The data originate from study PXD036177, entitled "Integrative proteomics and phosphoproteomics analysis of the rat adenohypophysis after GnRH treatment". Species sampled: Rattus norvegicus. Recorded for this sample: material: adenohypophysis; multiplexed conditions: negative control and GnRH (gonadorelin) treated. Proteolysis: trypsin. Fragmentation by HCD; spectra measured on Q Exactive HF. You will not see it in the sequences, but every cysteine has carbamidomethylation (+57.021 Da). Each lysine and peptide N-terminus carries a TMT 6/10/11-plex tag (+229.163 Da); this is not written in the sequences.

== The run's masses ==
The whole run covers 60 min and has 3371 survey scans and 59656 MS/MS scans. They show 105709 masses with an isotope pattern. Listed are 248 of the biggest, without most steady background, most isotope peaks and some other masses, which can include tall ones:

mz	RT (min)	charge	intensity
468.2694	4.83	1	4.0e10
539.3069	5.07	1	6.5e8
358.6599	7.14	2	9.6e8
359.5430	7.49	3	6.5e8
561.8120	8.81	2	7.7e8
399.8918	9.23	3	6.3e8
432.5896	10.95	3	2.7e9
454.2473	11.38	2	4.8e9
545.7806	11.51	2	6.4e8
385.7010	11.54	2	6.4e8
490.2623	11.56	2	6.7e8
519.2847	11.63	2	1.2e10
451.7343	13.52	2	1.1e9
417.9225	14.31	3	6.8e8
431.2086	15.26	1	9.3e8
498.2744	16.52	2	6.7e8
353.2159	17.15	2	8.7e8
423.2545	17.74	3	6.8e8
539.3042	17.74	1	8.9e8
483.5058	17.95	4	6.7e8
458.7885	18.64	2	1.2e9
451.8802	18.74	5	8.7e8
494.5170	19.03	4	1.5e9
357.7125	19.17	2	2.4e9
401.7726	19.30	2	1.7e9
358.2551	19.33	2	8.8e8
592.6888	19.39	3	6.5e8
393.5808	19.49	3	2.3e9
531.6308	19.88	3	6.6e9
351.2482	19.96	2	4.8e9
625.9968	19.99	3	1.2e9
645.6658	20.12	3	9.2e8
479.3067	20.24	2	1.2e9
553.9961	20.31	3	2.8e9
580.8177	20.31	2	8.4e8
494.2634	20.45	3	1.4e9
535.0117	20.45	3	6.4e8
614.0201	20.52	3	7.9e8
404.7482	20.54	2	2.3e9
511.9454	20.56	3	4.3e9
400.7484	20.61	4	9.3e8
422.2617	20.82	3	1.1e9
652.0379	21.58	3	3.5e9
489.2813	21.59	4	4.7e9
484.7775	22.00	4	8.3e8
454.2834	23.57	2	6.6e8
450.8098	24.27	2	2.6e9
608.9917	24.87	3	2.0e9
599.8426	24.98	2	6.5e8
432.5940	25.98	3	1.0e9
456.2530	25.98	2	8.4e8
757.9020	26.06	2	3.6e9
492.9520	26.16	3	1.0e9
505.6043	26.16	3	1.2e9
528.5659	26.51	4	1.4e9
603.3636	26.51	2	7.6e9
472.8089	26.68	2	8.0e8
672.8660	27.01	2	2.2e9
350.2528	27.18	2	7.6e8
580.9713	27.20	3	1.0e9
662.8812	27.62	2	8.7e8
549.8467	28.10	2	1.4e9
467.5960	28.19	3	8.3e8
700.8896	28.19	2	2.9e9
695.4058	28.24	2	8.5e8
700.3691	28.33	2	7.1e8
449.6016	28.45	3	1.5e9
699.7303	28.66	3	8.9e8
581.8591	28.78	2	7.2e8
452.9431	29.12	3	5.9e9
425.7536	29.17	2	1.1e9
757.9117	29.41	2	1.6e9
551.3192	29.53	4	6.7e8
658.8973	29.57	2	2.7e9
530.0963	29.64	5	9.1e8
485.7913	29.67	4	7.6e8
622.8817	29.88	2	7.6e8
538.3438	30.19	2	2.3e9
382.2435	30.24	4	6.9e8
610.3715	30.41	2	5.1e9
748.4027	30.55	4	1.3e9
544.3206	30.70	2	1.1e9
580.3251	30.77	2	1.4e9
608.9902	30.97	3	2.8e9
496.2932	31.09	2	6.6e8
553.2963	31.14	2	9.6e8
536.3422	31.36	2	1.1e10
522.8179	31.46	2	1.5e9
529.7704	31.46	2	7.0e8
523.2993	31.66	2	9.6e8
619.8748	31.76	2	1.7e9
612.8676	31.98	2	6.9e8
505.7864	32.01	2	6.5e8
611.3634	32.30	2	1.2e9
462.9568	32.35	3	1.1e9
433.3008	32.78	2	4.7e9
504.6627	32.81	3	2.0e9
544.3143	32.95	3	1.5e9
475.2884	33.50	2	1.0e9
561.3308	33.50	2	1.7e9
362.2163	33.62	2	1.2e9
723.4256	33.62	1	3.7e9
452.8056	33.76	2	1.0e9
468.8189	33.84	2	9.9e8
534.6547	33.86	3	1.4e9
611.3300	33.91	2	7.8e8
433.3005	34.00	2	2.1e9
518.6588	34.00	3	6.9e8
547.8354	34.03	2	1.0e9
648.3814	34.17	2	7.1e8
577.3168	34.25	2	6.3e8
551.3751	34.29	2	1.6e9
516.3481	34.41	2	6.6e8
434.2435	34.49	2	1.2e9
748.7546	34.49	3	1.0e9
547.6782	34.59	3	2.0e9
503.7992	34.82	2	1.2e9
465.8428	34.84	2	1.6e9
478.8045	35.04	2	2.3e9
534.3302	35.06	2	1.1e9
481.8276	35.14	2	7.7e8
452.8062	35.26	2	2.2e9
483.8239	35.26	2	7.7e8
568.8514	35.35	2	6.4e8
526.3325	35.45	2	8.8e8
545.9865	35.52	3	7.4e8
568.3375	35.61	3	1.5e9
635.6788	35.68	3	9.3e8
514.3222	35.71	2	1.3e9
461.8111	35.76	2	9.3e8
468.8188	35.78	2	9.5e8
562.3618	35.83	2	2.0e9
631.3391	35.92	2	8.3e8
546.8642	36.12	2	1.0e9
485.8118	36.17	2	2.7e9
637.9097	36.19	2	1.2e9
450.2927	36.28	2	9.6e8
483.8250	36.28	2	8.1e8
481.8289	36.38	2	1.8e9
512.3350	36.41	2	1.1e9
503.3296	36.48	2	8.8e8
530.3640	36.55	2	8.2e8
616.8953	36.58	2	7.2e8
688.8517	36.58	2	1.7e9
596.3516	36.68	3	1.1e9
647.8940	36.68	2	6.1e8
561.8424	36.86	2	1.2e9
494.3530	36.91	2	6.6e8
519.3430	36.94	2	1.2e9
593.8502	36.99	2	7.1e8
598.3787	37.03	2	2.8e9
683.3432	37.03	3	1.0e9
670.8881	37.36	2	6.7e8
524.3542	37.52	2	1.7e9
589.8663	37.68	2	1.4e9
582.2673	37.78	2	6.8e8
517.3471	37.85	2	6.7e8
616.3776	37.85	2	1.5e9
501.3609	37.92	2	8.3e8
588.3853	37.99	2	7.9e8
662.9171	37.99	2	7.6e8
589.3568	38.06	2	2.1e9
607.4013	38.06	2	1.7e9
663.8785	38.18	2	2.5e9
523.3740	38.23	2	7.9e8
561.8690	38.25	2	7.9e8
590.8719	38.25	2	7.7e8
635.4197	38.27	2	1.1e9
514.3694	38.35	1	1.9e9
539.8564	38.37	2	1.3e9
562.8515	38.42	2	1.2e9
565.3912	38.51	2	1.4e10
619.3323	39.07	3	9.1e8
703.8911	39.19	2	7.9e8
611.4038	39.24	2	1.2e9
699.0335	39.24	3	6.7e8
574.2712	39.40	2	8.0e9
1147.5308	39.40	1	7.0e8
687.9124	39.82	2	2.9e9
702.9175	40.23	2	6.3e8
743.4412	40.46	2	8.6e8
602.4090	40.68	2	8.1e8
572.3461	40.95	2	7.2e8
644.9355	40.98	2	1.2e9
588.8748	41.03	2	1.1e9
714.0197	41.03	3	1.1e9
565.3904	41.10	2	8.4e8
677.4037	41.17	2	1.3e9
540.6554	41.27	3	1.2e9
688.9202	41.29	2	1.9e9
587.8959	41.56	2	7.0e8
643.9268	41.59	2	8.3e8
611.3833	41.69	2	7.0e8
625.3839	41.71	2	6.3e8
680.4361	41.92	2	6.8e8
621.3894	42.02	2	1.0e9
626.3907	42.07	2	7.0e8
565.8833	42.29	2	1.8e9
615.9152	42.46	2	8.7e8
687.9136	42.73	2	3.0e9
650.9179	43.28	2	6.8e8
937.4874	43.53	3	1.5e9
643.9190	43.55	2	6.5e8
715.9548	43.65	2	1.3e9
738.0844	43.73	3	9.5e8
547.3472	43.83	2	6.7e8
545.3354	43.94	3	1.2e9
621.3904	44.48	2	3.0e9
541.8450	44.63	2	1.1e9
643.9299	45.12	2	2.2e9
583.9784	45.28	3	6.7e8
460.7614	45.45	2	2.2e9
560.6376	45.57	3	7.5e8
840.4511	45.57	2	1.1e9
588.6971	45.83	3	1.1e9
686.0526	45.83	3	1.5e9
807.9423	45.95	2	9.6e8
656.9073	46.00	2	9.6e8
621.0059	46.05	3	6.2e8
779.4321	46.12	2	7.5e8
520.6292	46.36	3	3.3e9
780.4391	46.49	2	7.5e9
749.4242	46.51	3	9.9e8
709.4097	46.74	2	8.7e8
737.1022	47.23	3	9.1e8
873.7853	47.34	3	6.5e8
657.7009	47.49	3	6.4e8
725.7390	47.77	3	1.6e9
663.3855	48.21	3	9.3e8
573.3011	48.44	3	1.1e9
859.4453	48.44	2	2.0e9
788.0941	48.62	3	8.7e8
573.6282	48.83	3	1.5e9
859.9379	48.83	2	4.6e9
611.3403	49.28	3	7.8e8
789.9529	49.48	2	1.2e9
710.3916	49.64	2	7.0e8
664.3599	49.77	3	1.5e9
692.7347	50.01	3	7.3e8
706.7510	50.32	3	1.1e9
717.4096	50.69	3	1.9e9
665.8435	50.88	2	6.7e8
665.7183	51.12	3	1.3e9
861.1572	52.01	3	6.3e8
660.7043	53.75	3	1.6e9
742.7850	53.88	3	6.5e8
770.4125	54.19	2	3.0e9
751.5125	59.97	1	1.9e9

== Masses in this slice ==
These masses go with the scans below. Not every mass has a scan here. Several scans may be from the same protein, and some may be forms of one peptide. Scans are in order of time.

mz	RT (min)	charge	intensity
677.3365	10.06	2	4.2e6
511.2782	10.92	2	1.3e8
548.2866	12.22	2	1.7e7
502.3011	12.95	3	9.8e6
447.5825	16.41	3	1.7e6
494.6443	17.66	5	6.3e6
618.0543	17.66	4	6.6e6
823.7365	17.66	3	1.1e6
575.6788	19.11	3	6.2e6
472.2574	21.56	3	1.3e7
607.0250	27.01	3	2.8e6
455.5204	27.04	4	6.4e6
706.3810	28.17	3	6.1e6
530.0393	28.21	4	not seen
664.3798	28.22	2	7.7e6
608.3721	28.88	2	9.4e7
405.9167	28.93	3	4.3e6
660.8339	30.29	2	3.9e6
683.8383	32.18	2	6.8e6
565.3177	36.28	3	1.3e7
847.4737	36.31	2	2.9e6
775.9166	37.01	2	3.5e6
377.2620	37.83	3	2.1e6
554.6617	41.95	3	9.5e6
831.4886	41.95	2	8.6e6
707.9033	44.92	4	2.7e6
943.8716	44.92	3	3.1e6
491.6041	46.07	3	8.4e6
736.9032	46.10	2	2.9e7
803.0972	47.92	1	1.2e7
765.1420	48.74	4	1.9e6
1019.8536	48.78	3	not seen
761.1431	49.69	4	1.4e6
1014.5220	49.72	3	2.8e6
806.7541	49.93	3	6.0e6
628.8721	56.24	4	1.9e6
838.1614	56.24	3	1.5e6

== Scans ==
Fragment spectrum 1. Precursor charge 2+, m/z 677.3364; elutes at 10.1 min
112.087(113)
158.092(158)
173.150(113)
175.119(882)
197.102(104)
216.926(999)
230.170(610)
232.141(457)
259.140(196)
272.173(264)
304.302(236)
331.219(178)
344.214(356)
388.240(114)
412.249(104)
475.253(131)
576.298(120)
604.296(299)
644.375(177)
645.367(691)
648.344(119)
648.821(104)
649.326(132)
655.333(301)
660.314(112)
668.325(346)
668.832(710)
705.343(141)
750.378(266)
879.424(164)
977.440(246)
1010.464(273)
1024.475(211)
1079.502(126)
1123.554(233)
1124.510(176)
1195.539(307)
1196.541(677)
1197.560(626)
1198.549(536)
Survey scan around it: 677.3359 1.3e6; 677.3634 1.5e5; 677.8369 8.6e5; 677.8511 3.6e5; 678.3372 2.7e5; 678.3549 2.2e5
Peak annotations: y1 +R = 175.119; y6 = 649.326; y7 +T = 750.378; y8 +E = 879.424; y9 +M = 1010.464; b1 +N = 344.214; b2 +M = 475.253; b3 +E = 604.296; b4 +T = 705.343; y1-NH3 = 158.092; y2-NH3 = 259.140; a3 = 576.298; prec-H2O^2 = 668.325; prec-NH3^2 = 668.832; imm. R-NH3 = 112.087; intact tag = 230.170
Best candidate: NMETSQGTTR [secure, 99%]

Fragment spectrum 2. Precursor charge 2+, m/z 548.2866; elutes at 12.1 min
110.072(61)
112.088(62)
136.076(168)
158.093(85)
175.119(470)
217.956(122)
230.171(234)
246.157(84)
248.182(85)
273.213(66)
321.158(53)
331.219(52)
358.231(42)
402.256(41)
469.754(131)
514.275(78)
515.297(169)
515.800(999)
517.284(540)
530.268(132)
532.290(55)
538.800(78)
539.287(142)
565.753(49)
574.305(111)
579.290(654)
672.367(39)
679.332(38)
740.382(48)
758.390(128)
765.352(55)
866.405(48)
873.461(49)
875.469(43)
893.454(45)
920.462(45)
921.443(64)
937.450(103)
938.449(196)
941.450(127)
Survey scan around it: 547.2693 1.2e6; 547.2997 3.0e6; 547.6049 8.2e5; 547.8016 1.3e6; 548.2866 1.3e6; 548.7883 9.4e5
Peak annotations: y1 +R = 175.119; y5 = 579.290; y7 +AD = 765.352; b1 +T = 331.219; b2 +A = 402.256; b3 +D = 517.284; b4 +G = 574.305; b6 +PS = 758.390; y1-NH3 = 158.093; y2-NH3 = 321.158; b6-H2O = 740.382; prec-H2O^2 = 539.287; imm. R-NH3 = 112.088; imm. Y = 136.076; intact tag = 230.171
Best candidate: TADGPSYR [secure, 99%]

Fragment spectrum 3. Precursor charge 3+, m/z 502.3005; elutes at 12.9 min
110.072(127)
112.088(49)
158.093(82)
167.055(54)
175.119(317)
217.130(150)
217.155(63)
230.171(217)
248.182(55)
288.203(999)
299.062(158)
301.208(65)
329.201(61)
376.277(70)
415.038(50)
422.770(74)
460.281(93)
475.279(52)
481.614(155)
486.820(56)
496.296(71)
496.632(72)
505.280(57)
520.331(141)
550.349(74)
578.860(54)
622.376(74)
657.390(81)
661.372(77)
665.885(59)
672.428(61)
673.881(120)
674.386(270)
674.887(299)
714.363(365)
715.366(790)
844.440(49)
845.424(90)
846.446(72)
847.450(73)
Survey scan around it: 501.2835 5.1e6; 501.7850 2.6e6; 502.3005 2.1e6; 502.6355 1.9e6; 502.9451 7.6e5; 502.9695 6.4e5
Peak annotations: y1 +R = 175.119; y5 = 505.280; y7 +GV = 661.372; b3^2 +KQE = 422.770; b6^2 +GVV = 550.349; b7^2 +G = 578.860; b8^2 +S = 622.376; b9^2 +S = 665.885; y1-NH3 = 158.093; prec-H2O^3 = 496.296; imm. R-NH3 = 112.088; intact tag = 230.171; prec-H2O^3 M+1 = 496.632
Best candidate: KQEGVVGSSR [secure, 99%]

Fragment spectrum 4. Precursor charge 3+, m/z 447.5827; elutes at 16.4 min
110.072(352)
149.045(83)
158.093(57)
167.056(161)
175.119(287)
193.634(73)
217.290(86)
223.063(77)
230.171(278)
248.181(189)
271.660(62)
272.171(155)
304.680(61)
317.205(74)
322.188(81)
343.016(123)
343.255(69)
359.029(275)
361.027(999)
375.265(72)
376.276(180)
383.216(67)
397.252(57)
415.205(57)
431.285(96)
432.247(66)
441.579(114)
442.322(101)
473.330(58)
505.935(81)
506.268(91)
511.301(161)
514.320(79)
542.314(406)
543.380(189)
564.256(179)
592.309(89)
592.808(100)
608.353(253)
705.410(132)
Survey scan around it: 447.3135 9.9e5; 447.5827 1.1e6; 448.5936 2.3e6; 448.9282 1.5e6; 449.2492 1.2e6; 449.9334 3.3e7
Peak annotations: y1 +R = 175.119; y4 +TQC = 564.256; b1 +L = 343.255; b2 +V = 442.322; y1-NH3 = 158.093; prec-H2O^3 = 441.579; imm. H = 110.072; intact tag = 230.171
Best candidate: LVTPHTQCR [favoured, 80%]

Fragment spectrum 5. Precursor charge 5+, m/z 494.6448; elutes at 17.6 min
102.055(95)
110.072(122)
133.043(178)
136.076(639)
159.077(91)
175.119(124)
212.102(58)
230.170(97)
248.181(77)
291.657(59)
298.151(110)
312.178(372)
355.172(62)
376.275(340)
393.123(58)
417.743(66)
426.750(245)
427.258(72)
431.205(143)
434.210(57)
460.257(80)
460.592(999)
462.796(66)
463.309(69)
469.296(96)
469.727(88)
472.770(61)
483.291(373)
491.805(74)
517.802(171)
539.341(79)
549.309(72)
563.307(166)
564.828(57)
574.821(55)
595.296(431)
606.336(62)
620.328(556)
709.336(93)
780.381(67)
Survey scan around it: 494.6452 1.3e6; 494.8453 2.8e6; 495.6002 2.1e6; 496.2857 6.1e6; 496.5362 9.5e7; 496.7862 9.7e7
Peak annotations: y1 +R = 175.119; y2 +H = 312.178; y5 +PAD = 595.296; y5^2 = 298.151; y6 +N = 709.336; y6^2 = 355.172; y7 +A = 780.381; y8^2 +S = 434.210; y9^2 +A = 469.727; b5^2 = 426.750; b6^2 +I = 483.291; b7^2 +C = 563.307; b8^2 +N = 620.328; b5-H2O^2 = 417.743; int(AS) = 159.077; int(NP) = 212.102; imm. E = 102.055; imm. H = 110.072; imm. C(cam) = 133.043; imm. Y = 136.076; intact tag = 230.170
Best candidate: RHEVTICNYEASANPADHR [secure, 99%]

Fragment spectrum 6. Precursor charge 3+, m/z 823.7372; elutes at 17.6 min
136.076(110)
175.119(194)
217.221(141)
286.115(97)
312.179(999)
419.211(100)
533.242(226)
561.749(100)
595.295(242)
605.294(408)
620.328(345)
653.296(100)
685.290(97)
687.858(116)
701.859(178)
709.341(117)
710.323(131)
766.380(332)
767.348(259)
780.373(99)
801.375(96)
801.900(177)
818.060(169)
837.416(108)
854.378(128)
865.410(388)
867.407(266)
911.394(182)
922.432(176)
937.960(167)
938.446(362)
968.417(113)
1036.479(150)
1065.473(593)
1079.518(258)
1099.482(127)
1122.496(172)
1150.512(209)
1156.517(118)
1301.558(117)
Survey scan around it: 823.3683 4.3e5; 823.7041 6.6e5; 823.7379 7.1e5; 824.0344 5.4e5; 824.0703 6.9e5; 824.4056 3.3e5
The same neutral mass as scan 5, in a different charge state and at about the same time. Recurring here: scan 5's b8^2, y1, y2, y5, y6 and y7.
Peak annotations: y1 +R = 175.119; y2 +H = 312.179; y5 +PAD = 595.295; y6 +N = 709.341; y7 +A = 780.373; y8 +S = 867.407; y9 +A = 938.446; b8^2 = 620.328; b9^2 +Y = 701.859; b10^2 +E = 766.380; b11^2 +A = 801.900; b14^2 +SAN = 937.960; b17^2 +PAD = 1079.518; prec-NH3^3 = 818.060; imm. Y = 136.076
Best candidate: RHEVTICNYEASANPADHR [secure, 99%]

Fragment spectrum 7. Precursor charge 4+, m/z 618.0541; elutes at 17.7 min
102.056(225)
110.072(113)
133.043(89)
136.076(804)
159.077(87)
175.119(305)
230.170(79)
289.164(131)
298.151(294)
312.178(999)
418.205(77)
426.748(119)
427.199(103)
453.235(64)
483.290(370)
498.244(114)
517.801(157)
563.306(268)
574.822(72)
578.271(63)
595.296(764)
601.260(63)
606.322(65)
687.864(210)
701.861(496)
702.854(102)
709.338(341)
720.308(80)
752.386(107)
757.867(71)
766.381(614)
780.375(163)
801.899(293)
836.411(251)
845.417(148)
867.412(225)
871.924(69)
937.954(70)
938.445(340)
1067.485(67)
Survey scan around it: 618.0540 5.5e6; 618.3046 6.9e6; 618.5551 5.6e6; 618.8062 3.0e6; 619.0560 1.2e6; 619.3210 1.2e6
The same neutral mass as scan 5, in a different charge state and at about the same time. Recurring here: scan 5's b6^2, b7^2, y1, y2, y5, y5^2, y6 and y7.
Peak annotations: y1 +R = 175.119; y2 +H = 312.178; y4 +AD = 498.244; y5 +P = 595.296; y5^2 = 298.151; y6 +N = 709.338; y7 +A = 780.375; y8 +S = 867.412; y9 +A = 938.445; y10 +E = 1067.485; b5^2 = 426.748; b6^2 +I = 483.290; b7^2 +C = 563.306; b9^2 +NY = 701.861; b10^2 +E = 766.381; b11^2 +A = 801.899; b12^2 +S = 845.417; b14^2 +AN = 937.954; y5-NH3 = 578.271; b10-NH3^2 = 757.867; b12-H2O^2 = 836.411; b13-H2O^2 = 871.924; int(AS) = 159.077; imm. E = 102.056; imm. H = 110.072; imm. C(cam) = 133.043; imm. Y = 136.076; intact tag = 230.170
Best candidate: RHEVTICNYEASANPADHR [secure, 99%]

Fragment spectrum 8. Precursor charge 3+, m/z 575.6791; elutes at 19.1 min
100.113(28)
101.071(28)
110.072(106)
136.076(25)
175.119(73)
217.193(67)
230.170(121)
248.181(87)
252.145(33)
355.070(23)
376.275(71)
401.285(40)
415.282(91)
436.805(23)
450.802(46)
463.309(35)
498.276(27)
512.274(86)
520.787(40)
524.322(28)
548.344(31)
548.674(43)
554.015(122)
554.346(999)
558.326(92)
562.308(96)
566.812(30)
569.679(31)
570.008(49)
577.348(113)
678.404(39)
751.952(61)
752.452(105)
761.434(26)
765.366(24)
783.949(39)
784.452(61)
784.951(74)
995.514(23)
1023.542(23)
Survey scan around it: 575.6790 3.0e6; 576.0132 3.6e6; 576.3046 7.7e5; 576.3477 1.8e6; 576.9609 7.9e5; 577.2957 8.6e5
Peak annotations: y1 +K = 376.275; y2 +S = 463.309; y3 +N = 577.348; y4 +T = 678.404; b3^2 +KLE = 415.282; b4^2 +A = 450.802; b5^2 +M(ox) = 524.322; y5-CH4SO = 761.434; prec-CH4SO^3 = 554.346; prec-H2O^3 = 569.679; prec-NH3^3 = 570.008; intact tag = 230.170
Best candidate: KLEAM(ox)TNSK [secure, 99%]

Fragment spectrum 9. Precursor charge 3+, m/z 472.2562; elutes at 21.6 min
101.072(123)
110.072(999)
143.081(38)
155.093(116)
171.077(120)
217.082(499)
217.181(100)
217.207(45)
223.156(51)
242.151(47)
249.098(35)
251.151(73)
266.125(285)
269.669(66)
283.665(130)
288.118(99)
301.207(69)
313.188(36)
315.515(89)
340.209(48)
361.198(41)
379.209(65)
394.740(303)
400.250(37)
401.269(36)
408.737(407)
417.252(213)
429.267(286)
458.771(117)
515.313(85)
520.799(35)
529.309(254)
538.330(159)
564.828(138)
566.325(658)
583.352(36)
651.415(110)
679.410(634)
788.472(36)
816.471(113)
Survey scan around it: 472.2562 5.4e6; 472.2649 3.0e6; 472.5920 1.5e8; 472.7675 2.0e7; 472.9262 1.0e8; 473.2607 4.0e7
Peak annotations: none
Best candidate: not identified

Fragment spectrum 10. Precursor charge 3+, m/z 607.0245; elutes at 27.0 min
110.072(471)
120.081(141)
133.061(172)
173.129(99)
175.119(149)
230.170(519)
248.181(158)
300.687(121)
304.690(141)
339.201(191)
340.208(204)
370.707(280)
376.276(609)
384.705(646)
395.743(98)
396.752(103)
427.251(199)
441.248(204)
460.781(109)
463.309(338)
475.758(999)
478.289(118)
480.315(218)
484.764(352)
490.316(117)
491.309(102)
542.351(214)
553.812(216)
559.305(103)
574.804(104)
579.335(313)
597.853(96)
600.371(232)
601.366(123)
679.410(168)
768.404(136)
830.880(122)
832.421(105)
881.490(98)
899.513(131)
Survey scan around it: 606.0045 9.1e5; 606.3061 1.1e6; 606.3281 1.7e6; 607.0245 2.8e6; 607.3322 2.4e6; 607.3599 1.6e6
Peak annotations: y1 +K = 376.276; y2 +S = 463.309; y3 +H = 600.371; y3^2 = 300.687; y6 +GEL = 899.513; b3 +ALQ = 542.351; b4 +H = 679.410; b4^2 = 340.208; b5^2 +L = 396.752; b6^2 +Q = 460.781; b8^2 +GE = 553.812; imm. H = 110.072; intact tag = 230.170
Best candidate: ALQHLQGELHSK [secure, 99%]

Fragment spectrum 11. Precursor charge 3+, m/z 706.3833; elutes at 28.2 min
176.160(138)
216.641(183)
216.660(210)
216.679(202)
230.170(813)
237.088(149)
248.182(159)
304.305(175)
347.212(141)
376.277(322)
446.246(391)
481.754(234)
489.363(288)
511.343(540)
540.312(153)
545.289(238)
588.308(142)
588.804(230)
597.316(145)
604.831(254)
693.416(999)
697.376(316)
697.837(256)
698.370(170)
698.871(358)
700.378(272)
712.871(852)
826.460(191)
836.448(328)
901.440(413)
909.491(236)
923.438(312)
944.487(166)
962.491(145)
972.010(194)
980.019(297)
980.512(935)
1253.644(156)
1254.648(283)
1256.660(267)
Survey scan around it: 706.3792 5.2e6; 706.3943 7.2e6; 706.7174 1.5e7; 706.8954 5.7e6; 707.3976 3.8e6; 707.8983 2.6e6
Peak annotations: y1 +K = 376.277; y4 +PGY = 693.416; y4^2 = 347.212; y6 +SE = 909.491; y10^2 = 836.448; b2 +TD = 446.246; b5^2 +FKE = 540.312; b6^2 +E = 604.831; b8^2 +SE = 712.871; prec-H2O^3 = 700.378; intact tag = 230.170
Best candidate: TDFKEESEPGYK [probable, 90%]

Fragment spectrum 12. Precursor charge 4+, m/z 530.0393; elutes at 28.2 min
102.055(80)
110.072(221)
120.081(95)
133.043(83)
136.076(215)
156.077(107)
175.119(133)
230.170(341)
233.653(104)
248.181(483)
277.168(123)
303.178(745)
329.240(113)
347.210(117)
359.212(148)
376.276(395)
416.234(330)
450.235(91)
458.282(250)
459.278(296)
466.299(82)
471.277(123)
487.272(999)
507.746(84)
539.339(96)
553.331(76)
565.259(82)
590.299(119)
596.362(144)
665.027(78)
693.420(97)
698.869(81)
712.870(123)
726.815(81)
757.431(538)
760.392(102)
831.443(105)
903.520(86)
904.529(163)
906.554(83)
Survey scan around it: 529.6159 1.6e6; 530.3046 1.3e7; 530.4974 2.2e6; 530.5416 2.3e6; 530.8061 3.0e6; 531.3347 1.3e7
The same neutral mass as scan 11, at another charge and at about the same time. Shared peaks include scan 11's b8^2, y1, y4 and y4^2.
Peak annotations: y1 +K = 376.276; y2 +Y = 539.339; y3 +G = 596.362; y4 +P = 693.420; y4^2 = 347.210; b8^2 = 712.870; imm. E = 102.055; imm. F = 120.081; imm. Y = 136.076; intact tag = 230.170
Best candidate: TDFKEESEPGYK [probable, 90%]

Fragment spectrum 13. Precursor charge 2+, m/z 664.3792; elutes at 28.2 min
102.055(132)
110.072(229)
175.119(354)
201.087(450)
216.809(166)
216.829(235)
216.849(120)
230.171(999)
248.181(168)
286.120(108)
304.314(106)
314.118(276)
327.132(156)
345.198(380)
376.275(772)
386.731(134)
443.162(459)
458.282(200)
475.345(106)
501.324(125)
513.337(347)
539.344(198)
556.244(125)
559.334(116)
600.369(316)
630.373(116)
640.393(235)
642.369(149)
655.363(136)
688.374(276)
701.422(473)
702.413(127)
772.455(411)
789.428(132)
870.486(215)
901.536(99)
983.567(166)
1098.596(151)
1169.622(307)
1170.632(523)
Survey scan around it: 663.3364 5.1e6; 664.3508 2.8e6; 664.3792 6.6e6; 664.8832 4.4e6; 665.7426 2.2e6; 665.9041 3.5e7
Peak annotations: y1 +K = 376.275; y2 +Y = 539.344; y3 +T = 640.393; y5 +TE = 870.486; y6 +L = 983.567; b1 +D = 345.198; b2 +L = 458.282; b3 +T = 559.334; b4 +E = 688.374; b5 +T = 789.428; imm. E = 102.055; intact tag = 230.171
Best candidate: DLTETYK [secure, 99%]

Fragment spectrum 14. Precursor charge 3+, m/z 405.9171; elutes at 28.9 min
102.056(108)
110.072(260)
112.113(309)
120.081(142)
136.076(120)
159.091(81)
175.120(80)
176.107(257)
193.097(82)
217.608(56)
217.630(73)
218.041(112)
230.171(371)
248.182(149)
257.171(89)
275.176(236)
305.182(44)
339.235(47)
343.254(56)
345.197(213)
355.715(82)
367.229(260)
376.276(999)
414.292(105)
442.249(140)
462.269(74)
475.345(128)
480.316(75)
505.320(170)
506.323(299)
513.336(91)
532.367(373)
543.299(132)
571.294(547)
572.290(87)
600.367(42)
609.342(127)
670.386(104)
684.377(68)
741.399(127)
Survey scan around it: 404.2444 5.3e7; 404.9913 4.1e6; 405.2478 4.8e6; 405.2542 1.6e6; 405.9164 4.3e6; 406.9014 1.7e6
Peak annotations: y1 +K = 376.276; y2 +V = 475.345; y3 +G = 532.367; b1 +D = 345.197; b2 +P = 442.249; b3 +E = 571.294; b4 +L = 684.377; b5 +G = 741.399; a3 = 543.299; imm. E = 102.056; intact tag = 230.171
Best candidate: DPELGVK [secure, 99%]

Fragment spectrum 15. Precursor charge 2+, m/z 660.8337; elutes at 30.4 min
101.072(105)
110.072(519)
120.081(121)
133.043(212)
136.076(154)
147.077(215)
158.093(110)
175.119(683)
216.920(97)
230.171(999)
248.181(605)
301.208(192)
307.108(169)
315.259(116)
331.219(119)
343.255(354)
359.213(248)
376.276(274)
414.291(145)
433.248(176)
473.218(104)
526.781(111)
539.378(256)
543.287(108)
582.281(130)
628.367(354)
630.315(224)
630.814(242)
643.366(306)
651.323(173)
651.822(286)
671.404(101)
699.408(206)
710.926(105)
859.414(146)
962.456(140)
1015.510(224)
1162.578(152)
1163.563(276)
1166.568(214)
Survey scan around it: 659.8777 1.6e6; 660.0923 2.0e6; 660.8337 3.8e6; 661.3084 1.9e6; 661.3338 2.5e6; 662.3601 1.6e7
Peak annotations: y1 +R = 175.119; y8 = 962.456; b1 +E = 359.213; b5 = 859.414; y1-NH3 = 158.093; y8-NH3^2 = 473.218; a1 = 331.219; prec-H2O^2 = 651.822; imm. Q = 101.072; intact tag = 230.171
Best candidate: EWGQEMVGR [probable, 90%]

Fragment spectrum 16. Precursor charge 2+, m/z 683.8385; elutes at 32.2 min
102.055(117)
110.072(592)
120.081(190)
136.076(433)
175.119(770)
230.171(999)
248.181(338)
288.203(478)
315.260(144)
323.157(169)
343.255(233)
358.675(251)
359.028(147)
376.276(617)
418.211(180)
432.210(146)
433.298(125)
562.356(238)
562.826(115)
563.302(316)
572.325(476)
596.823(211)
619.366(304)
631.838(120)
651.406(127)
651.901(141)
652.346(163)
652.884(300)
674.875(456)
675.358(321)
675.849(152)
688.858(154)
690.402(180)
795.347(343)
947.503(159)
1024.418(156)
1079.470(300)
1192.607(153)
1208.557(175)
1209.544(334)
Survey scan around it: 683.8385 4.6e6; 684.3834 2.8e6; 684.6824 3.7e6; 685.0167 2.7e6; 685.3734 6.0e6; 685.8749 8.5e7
Peak annotations: y1 +R = 175.119; y2 +L = 288.203; y6 = 795.347; y8 +ND = 1024.418; b1 +L = 343.255; b3 +ND = 572.325; b7 = 1079.470; a1 = 315.260; imm. E = 102.055; intact tag = 230.171
Best candidate: LNDMSCELR [secure, 99%]

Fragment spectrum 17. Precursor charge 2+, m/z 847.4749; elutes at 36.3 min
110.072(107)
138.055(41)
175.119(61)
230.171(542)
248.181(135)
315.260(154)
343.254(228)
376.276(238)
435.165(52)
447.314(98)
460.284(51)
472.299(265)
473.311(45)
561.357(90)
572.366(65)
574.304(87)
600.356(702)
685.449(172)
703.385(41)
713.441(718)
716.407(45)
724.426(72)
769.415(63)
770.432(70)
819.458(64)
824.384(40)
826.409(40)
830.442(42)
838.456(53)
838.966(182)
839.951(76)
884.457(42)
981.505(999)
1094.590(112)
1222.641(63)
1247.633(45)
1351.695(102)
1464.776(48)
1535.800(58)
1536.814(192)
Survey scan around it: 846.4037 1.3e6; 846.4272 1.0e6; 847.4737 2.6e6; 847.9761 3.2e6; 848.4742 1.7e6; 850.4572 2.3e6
Peak annotations: y1 +K = 376.276; y2 +A = 447.314; y3 +N = 561.357; y4 +Y = 724.426; y5 +C = 884.457; y6 +P = 981.505; y7 +I = 1094.590; y8 +Q = 1222.641; y9 +E = 1351.695; b1 +I = 343.254; b2 +E = 472.299; b3 +Q = 600.356; b4 +I = 713.441; b8 = 1247.633; a1 = 315.260; a3 = 572.366; a4 = 685.449; prec-NH3^2 = 838.966; intact tag = 230.171
Best candidate: IEQIPCYNAK [secure, 99%]

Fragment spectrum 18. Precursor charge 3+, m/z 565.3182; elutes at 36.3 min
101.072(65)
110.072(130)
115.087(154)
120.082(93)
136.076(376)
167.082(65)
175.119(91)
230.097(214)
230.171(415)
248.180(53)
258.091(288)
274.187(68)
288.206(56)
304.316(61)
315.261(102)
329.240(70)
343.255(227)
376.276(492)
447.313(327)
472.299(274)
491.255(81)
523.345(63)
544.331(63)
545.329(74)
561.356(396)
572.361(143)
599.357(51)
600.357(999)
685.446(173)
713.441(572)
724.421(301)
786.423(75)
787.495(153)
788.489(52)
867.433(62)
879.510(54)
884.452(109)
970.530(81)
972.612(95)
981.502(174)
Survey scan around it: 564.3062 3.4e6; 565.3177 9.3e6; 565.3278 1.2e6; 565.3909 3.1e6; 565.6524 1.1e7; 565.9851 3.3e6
Same neutral mass as scan 17, at another charge and at about the same time. The peaks in common include that scan's b3, b4, y1, y2, y3, y4, y5 and y6.
Peak annotations: y1 +K = 376.276; y2 +A = 447.313; y3 +N = 561.356; y4 +Y = 724.421; y5 +C = 884.452; y6 +P = 981.502; y6^2 = 491.255; b1 +I = 343.255; b2 +E = 472.299; b3 +Q = 600.357; b4 +I = 713.441; b6 +PC = 970.530; y3-NH3 = 544.331; y5-NH3 = 867.433; a1 = 315.261; a3 = 572.361; a4 = 685.446; int(PC-CO) = 230.097; int(PC) = 258.091; imm. Q = 101.072; imm. Y = 136.076; intact tag = 230.171
Best candidate: IEQIPCYNAK [secure, 99%]

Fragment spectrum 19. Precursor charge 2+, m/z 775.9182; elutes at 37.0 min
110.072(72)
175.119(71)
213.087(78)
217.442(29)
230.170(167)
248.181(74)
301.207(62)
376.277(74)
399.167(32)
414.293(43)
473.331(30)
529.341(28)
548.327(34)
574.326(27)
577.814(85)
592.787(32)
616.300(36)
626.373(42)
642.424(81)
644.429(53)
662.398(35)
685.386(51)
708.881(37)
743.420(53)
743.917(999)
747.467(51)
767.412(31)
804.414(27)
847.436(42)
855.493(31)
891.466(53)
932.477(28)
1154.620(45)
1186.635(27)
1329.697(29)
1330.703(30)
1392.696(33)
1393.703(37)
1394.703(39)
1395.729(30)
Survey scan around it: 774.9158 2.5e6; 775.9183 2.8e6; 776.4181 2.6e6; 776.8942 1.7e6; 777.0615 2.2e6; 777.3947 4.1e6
Peak annotations: y1 +R = 175.119; b1 +A = 301.207; b2 +I = 414.293; b3 +C = 574.326; b5 +TE = 804.414; b7 +AG = 932.477; y11-CH4SO = 1186.635; prec-CH4SO^2 = 743.917; prec-NH3^2 = 767.412; intact tag = 230.170
Best candidate: AICTEAGLM(ox)ALR [probable, 90%]

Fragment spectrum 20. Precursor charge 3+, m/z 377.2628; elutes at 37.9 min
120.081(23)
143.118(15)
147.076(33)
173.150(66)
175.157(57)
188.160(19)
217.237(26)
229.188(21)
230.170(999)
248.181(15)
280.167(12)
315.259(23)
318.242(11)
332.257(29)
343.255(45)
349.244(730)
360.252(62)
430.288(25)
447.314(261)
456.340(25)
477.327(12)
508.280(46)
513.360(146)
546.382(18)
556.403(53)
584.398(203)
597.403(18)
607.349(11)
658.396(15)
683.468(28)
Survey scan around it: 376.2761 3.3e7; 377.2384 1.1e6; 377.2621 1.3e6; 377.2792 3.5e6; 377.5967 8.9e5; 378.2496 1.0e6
Peak annotations: y2 +AK = 447.314; y3 +V = 546.382; b1 +I = 343.255; b2 +L = 456.340; b3 +G = 513.360; b4 +A = 584.398; b5 +V = 683.468; y2-NH3 = 430.288; a1 = 315.259; a4 = 556.403; intact tag = 230.170
Best candidate: ILGAVAK [favoured, 75%]; else IIGAVAK [outside chance, 20%]
The sequence fits with Ile and with Leu.

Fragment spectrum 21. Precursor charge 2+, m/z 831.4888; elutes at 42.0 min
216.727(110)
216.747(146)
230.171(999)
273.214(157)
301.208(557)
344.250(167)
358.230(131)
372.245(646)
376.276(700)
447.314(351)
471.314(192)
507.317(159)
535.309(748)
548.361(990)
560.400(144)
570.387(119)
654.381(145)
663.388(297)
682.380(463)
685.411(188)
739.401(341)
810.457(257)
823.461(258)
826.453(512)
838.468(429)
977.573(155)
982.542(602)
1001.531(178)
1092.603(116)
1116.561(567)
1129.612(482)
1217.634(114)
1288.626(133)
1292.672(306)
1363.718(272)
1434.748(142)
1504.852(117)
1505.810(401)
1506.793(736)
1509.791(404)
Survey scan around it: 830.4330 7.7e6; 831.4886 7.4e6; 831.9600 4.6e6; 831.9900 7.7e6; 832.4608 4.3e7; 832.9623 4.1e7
Peak annotations: y1 +K = 376.276; y2 +A = 447.314; y3 +L = 560.400; y7 = 977.573; y8 +D = 1092.603; b2 +GA = 358.230; b3 +L = 471.314; b4 +V = 570.387; b5 +D = 685.411; intact tag = 230.171
Best candidate: GALVDCSVALAK [secure, 98%]

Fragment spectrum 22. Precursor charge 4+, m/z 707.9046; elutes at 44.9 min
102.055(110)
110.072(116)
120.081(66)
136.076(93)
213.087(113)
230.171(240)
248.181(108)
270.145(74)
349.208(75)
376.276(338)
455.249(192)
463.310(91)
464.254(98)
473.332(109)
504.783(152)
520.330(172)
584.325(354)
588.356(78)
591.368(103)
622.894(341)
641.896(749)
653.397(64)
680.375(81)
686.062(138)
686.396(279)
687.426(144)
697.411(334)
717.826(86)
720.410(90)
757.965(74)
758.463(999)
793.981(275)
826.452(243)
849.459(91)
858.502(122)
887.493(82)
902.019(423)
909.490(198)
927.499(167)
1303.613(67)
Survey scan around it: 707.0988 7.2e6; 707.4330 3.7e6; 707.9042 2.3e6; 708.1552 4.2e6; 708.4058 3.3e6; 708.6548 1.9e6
Peak annotations: y1 +K = 376.276; y2 +S = 463.310; y3 +G = 520.330; y4 +A = 591.368; y5 +E = 720.410; y6 +E = 849.459; y8^2 +KV = 653.397; y10^2 +PL = 758.463; y11^2 +A = 793.981; y12^2 +E = 858.502; y13^2 +S = 902.019; b4 = 584.325; b5 +I = 697.411; b6 +E = 826.452; b7 +T = 927.499; b7-H2O = 909.490; imm. E = 102.055; intact tag = 230.171
Best candidate: GPEAIETVSEAPLKVEEAGSK [secure, 99%]

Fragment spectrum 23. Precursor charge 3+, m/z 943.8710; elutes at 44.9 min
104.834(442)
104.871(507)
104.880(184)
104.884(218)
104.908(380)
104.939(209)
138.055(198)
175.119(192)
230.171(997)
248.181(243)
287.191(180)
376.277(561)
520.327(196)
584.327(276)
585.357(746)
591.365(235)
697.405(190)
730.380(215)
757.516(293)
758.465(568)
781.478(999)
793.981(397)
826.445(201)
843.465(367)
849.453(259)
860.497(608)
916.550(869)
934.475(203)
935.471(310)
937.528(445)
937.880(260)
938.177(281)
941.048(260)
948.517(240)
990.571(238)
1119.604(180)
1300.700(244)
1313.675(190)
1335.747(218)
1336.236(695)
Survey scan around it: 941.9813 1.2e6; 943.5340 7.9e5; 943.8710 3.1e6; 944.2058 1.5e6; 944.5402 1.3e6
Peak annotations: y1 +K = 376.277; y3 +GS = 520.327; y4 +A = 591.365; y6 +EE = 849.453; y7 +V = 948.517; y10^2 +PLK = 758.465; y11^2 +A = 793.981; b1 +G = 287.191; b4 +PEA = 584.327; b5 +I = 697.405; b6 +E = 826.445; b11 = 1313.675; b14^2 +PLK = 941.048; b15^2 +V = 990.571; b17^2 +EE = 1119.604; prec-H2O^3 = 937.528; intact tag = 230.171
Best candidate: GPEAIETVSEAPLKVEEAGSK as its M+1 isotope [secure, 99%]

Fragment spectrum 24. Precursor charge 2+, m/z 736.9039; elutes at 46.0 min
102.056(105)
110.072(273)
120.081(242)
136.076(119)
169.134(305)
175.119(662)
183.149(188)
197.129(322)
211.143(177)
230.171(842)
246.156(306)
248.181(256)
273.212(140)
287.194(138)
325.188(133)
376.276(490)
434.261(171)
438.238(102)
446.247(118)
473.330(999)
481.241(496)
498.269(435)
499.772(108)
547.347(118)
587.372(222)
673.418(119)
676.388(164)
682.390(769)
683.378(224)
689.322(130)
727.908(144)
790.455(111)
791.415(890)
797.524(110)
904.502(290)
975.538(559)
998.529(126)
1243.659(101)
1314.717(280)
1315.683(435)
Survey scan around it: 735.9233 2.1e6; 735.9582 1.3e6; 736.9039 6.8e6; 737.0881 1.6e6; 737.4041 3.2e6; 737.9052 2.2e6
Peak annotations: y1 +R = 175.119; y4 +PPE = 498.269; y6 +LA = 682.390; b1 +G = 287.194; b2 +F = 434.261; b3 +L = 547.347; b4 +E = 676.388; b5 +D = 791.415; b6 +L = 904.502; b7 +A = 975.538; y4-NH3 = 481.241; imm. E = 102.056; imm. F = 120.081; intact tag = 230.171
Best candidate: GFLEDLAPPER [secure, 99%]

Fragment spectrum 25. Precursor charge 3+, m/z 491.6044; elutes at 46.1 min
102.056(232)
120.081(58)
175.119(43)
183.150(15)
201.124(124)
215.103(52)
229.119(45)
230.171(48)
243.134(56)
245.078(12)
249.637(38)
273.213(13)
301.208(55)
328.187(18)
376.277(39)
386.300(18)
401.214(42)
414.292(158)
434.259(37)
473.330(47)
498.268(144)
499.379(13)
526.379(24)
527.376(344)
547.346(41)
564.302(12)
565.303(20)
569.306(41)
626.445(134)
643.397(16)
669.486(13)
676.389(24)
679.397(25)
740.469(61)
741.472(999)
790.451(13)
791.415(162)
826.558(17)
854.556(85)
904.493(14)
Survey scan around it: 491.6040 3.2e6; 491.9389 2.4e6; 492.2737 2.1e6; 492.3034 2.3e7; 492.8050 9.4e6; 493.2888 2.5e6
Same neutral mass as scan 24, at another charge and at about the same time. Recurring here: scan 24's b2, b3, b4, b5, b6, y1 and y4.
Peak annotations: y1 +R = 175.119; y3 +PE = 401.214; y4 +P = 498.268; y4^2 = 249.637; y5 +A = 569.306; b2 +GF = 434.259; b3 +L = 547.346; b4 +E = 676.389; b5 +D = 791.415; b6 +L = 904.493; imm. E = 102.056; imm. F = 120.081; intact tag = 230.171
Best candidate: GFLEDLAPPER [secure, 99%]

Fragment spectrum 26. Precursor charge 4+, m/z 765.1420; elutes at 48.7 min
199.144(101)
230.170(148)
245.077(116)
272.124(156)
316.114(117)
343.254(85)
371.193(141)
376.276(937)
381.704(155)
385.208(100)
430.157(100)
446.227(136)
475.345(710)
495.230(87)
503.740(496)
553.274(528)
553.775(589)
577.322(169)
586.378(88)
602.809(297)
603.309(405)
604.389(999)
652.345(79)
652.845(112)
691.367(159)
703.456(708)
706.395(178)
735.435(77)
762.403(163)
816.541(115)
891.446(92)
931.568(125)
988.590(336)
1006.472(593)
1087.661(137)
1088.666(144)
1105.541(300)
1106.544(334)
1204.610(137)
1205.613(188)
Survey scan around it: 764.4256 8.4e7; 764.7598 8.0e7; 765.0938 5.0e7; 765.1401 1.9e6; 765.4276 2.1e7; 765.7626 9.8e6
Peak annotations: b5 = 762.403; y17-NH3^2 = 891.446; intact tag = 230.170
Best candidate: NM(ox)ITGTAPLDGCILVVAANDGPMPQTR [uncertain, 60%]; else DESTPGKQTCTNEFSATPAGSGK [outside chance, 5%]
Further peaks fit a co-eluting peptide: M(ox)SINAEDVVVGDLVEVK, 3+, precursor 764.43. Ions: y1 = 376.276; y2 = 475.345; b3 = 577.322; y3 = 604.389; b4 = 691.367; y4 = 703.456; y5 = 816.541; y6 = 931.568; y7 = 988.590; b7 = 1006.472; y8 = 1087.661; b8 = 1105.541; b9 = 1204.610

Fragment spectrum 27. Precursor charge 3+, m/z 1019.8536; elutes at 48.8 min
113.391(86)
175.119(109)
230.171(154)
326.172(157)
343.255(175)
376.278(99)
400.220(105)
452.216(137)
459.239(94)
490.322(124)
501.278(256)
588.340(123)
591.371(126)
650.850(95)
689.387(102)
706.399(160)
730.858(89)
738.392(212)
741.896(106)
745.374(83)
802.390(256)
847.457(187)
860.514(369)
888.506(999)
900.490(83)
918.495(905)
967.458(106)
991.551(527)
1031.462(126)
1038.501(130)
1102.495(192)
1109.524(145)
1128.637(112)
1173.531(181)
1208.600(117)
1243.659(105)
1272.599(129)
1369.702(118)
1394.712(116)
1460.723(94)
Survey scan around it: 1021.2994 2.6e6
Peak annotations: y1 +R = 175.119; y4 +PQT = 501.278; y6 +PM(ox) = 745.374; y7 +G = 802.390; y9 +ND = 1031.462; y10 +A = 1102.495; y11 +A = 1173.531; y12 +V = 1272.599; b3 +NMI = 588.340; b4 +T = 689.387; b6 +GT = 847.457; b7 +A = 918.495; b9 +PL = 1128.637; b10 +D = 1243.659; b12 +GC = 1460.723; y7-CH4SO = 738.392; y9-CH4SO = 967.458; y10-CH4SO = 1038.501; y12-CH4SO = 1208.600; b7-H2O = 900.490; int(PLD) = 326.172; intact tag = 230.171
Best candidate: NMITGTAPLDGCILVVAANDGPM(ox)PQTR [secure, 99%]

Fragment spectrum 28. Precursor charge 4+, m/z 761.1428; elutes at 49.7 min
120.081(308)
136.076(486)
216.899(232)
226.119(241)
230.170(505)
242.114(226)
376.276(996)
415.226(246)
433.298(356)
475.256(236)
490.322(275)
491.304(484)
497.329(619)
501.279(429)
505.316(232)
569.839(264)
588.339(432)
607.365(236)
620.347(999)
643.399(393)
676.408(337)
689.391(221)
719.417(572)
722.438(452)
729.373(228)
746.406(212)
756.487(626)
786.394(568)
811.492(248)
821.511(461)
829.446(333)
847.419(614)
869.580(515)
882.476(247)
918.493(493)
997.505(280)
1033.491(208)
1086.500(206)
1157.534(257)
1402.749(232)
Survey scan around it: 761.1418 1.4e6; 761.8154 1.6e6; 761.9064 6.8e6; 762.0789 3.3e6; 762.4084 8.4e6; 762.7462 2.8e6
Against scan 27, the neutral mass is about 16.00 Da lighter. Recurring here: that scan's b3, b4, b7 and y4. Moved by the same mass: that scan's y6 to 729.373, y7 to 786.394, y10 to 1086.500, y11 to 1157.534.
Peak annotations: y4 = 501.279; y6 +PM = 729.373; y7 +G = 786.394; y10 +AND = 1086.500; y11 +A = 1157.534; b2 +NM = 475.256; b3 +I = 588.339; b4 +T = 689.391; b5 +G = 746.406; b7 +TA = 918.493; b6-H2O = 829.446; intact tag = 230.170
Best candidate: NMITGTAPLDGCILVVAANDGPMPQTR [probable, 90%]

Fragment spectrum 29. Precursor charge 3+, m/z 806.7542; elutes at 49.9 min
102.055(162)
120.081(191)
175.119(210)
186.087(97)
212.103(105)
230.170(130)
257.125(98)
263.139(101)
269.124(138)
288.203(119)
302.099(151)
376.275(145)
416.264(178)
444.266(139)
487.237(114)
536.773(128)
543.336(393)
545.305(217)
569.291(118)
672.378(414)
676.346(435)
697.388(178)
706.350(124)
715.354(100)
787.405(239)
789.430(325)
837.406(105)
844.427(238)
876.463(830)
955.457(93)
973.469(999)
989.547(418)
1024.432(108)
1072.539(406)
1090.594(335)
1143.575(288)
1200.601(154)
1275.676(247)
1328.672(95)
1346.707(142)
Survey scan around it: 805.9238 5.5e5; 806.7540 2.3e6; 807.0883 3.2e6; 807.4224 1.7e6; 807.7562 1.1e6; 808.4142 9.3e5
Peak annotations: y1 +R = 175.119; y2 +L = 288.203; y3 +Q = 416.264; y4 +E = 545.305; y5 +M = 676.346; y6 +L = 789.430; y7 +S = 876.463; y8 +L = 989.547; y9 +T = 1090.594; y11 +GQ = 1275.676; y12 +A = 1346.707; b2 +DV = 444.266; b3 +V = 543.336; b4 +E = 672.378; b5 +N(deam) = 787.405; b6 +G = 844.427; b7 +E = 973.469; b8 +V = 1072.539; b9 +A = 1143.575; b10 +G = 1200.601; b7-H2O = 955.457; int(GQ) = 186.087; int(AGQ) = 257.125; int(EN(deam)G) = 302.099; imm. E = 102.055; intact tag = 230.170
Best candidate: DVVEN(deam)GEVAGQTLSLMEQLR [secure, 99%]

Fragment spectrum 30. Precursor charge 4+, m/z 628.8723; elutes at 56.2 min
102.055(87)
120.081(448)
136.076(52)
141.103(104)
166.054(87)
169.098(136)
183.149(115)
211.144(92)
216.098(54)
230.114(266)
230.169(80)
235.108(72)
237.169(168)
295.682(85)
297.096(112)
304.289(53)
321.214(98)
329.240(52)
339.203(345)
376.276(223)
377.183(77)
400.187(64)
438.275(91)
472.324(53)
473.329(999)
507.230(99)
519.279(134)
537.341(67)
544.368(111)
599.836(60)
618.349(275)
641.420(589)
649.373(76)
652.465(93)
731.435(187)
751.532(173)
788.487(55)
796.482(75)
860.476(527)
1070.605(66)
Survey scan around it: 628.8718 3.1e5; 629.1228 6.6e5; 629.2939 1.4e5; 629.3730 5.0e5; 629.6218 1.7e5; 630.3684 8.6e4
Peak annotations: y1 +K = 376.276; y2 +P = 473.329; y2^2 = 237.169; y3 +A = 544.368; y4 +P = 641.420; y4^2 = 321.214; y5 +F = 788.487; b3 +AM(ox)A = 519.279; b4 +V = 618.349; b5 +L = 731.435; b6 +E = 860.476; b8 +PL = 1070.605; b6-CH4SO = 796.482; int(PA-CO) = 141.103; int(PA) = 169.098; int(PL-CO) = 183.149; int(PL) = 211.144; int(TN) = 216.098; int(PLQ) = 339.203; int(PLQV) = 438.275; int(PLQVV) = 537.341; imm. E = 102.055; imm. F = 120.081; intact tag = 230.169
Best candidate: AM(ox)AVLEPLQVVITNFPAPK [secure, 99%]

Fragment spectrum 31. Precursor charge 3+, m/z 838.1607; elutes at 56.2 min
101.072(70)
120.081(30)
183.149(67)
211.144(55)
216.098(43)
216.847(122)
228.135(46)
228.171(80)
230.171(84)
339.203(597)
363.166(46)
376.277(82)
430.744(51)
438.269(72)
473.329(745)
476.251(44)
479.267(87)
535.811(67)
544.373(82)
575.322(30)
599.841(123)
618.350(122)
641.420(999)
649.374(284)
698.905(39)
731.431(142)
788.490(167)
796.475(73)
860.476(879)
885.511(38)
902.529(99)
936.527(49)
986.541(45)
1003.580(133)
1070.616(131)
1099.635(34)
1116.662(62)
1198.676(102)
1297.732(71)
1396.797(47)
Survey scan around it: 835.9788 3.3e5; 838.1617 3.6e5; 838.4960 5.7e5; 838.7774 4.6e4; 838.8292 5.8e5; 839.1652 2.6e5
Same neutral mass as scan 30, in a different charge state and at about the same time. The peaks in common include that scan's b5, b6, b8, y1, y2, y3, y4 and y5.
Peak annotations: y1 +K = 376.277; y2 +P = 473.329; y3 +A = 544.373; y4 +P = 641.420; y5 +F = 788.490; y6 +N = 902.529; y7 +T = 1003.580; y8 +I = 1116.662; b4 = 618.350; b5 +L = 731.431; b6 +E = 860.476; b8 +PL = 1070.616; b9 +Q = 1198.676; b10 +V = 1297.732; b11 +V = 1396.797; y6-NH3 = 885.511; y8-NH3 = 1099.635; b6-CH4SO = 796.475; int(PL-CO) = 183.149; int(PL) = 211.144; int(TN) = 216.098; int(QV) = 228.135; int(PLQ) = 339.203; int(TNF) = 363.166; int(PLQV) = 438.269; int(ITNF) = 476.251; imm. Q = 101.072; imm. F = 120.081; intact tag = 230.171
Best candidate: AM(ox)AVLEPLQVVITNFPAPK [secure, 99%]

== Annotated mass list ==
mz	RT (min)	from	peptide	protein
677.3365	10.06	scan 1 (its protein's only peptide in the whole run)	NMETSQGTTR	Insulin receptor substrate 4 (A0ABK0LYC9) (rests on one peptide)
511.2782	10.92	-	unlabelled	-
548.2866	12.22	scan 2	TADGPSYR	Ncor2
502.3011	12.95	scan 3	KQEGVVGSSR	Clcn3
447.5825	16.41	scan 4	LVTPHTQCR (uncertain)	Psmc1, if the peptide is right
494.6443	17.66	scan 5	RHEVTICNYEASANPADHR	Pithd1
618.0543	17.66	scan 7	RHEVTICNYEASANPADHR	Pithd1
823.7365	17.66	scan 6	RHEVTICNYEASANPADHR	Pithd1
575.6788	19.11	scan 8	KLEAM(ox)TNSK	Vcl
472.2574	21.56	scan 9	unlabelled	-
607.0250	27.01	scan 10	ALQHLQGELHSK	RCG51764, isoform CRA_e (A6K3C3)
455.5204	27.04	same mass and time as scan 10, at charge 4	ALQHLQGELHSK	RCG51764, isoform CRA_e (A6K3C3)
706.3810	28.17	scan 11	TDFKEESEPGYK	Qars1
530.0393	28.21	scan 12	TDFKEESEPGYK	Qars1
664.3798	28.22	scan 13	DLTETYK	Ncor2
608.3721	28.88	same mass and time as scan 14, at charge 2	DPELGVK	Tufm
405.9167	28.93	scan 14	DPELGVK	Tufm
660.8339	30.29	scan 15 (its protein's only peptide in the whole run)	EWGQEMVGR	Svop (rests on one peptide)
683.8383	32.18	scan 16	LNDMSCELR	RCG51764, isoform CRA_e (A6K3C3)
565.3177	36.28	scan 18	IEQIPCYNAK	Nup98
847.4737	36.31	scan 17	IEQIPCYNAK	Nup98
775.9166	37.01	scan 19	AICTEAGLM(ox)ALR	Psmc1
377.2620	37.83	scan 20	ILGAVAK (I or L uncertain)	Vcl
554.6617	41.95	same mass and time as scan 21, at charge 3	GALVDCSVALAK	Qars1
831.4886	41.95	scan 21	GALVDCSVALAK	Qars1
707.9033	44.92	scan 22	GPEAIETVSEAPLKVEEAGSK	Ncor2
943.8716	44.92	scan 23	GPEAIETVSEAPLKVEEAGSK as its M+1 isotope	Ncor2
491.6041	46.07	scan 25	GFLEDLAPPER	Nup98
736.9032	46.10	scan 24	GFLEDLAPPER	Nup98
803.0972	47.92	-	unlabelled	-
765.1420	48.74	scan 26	NM(ox)ITGTAPLDGCILVVAANDGPMPQTR (uncertain)	Tufm, if the peptide is right
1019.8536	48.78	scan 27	NMITGTAPLDGCILVVAANDGPM(ox)PQTR	Tufm
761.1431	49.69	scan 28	NMITGTAPLDGCILVVAANDGPMPQTR	Tufm
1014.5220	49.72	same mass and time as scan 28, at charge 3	NMITGTAPLDGCILVVAANDGPMPQTR	Tufm
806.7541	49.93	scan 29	DVVEN(deam)GEVAGQTLSLMEQLR	Qars1
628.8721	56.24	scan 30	AM(ox)AVLEPLQVVITNFPAPK	Qars1
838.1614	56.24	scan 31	AM(ox)AVLEPLQVVITNFPAPK	Qars1

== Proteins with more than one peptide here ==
- Scans 2, 13, 22 and 23: 3 peptides of Nuclear receptor co-repressor 2 (Ncor2, A0A0G2JU91). These scans cover residues 884-904, 1228-1235 and 1399-1405 of its 2546 residues.
- Scans 8 and 20: 2 peptides of Vinculin (Vcl, P85972). These scans cover residues 373-381 and 824-830 of its 1066 residues.
- Scans 10 and 16: 2 peptides of RCG51764, isoform CRA_e (rCG_51764, A6K3C3). These scans cover residues 424-432 and 565-576 of its 2488 residues.
- Scans 11, 12, 21, 29, 30 and 31: 4 peptides of Glutamine--tRNA ligase (Qars1, Q66H61). These scans cover residues 206-225, 568-586, 617-628 and 725-736 of its 775 residues.
- Scans 14, 27 and 28: 2 peptides of Elongation factor Tu, mitochondrial (Tufm, P85834). These scans cover residues 136-162 and 228-234 of its 452 residues. Scan 26 may belong here too.
- Scans 17, 18, 24 and 25: 2 peptides of Nuclear pore complex protein Nup98-Nup96 (Nup98, P49793). These scans cover residues 1668-1678 and 1729-1738 of its 1816 residues.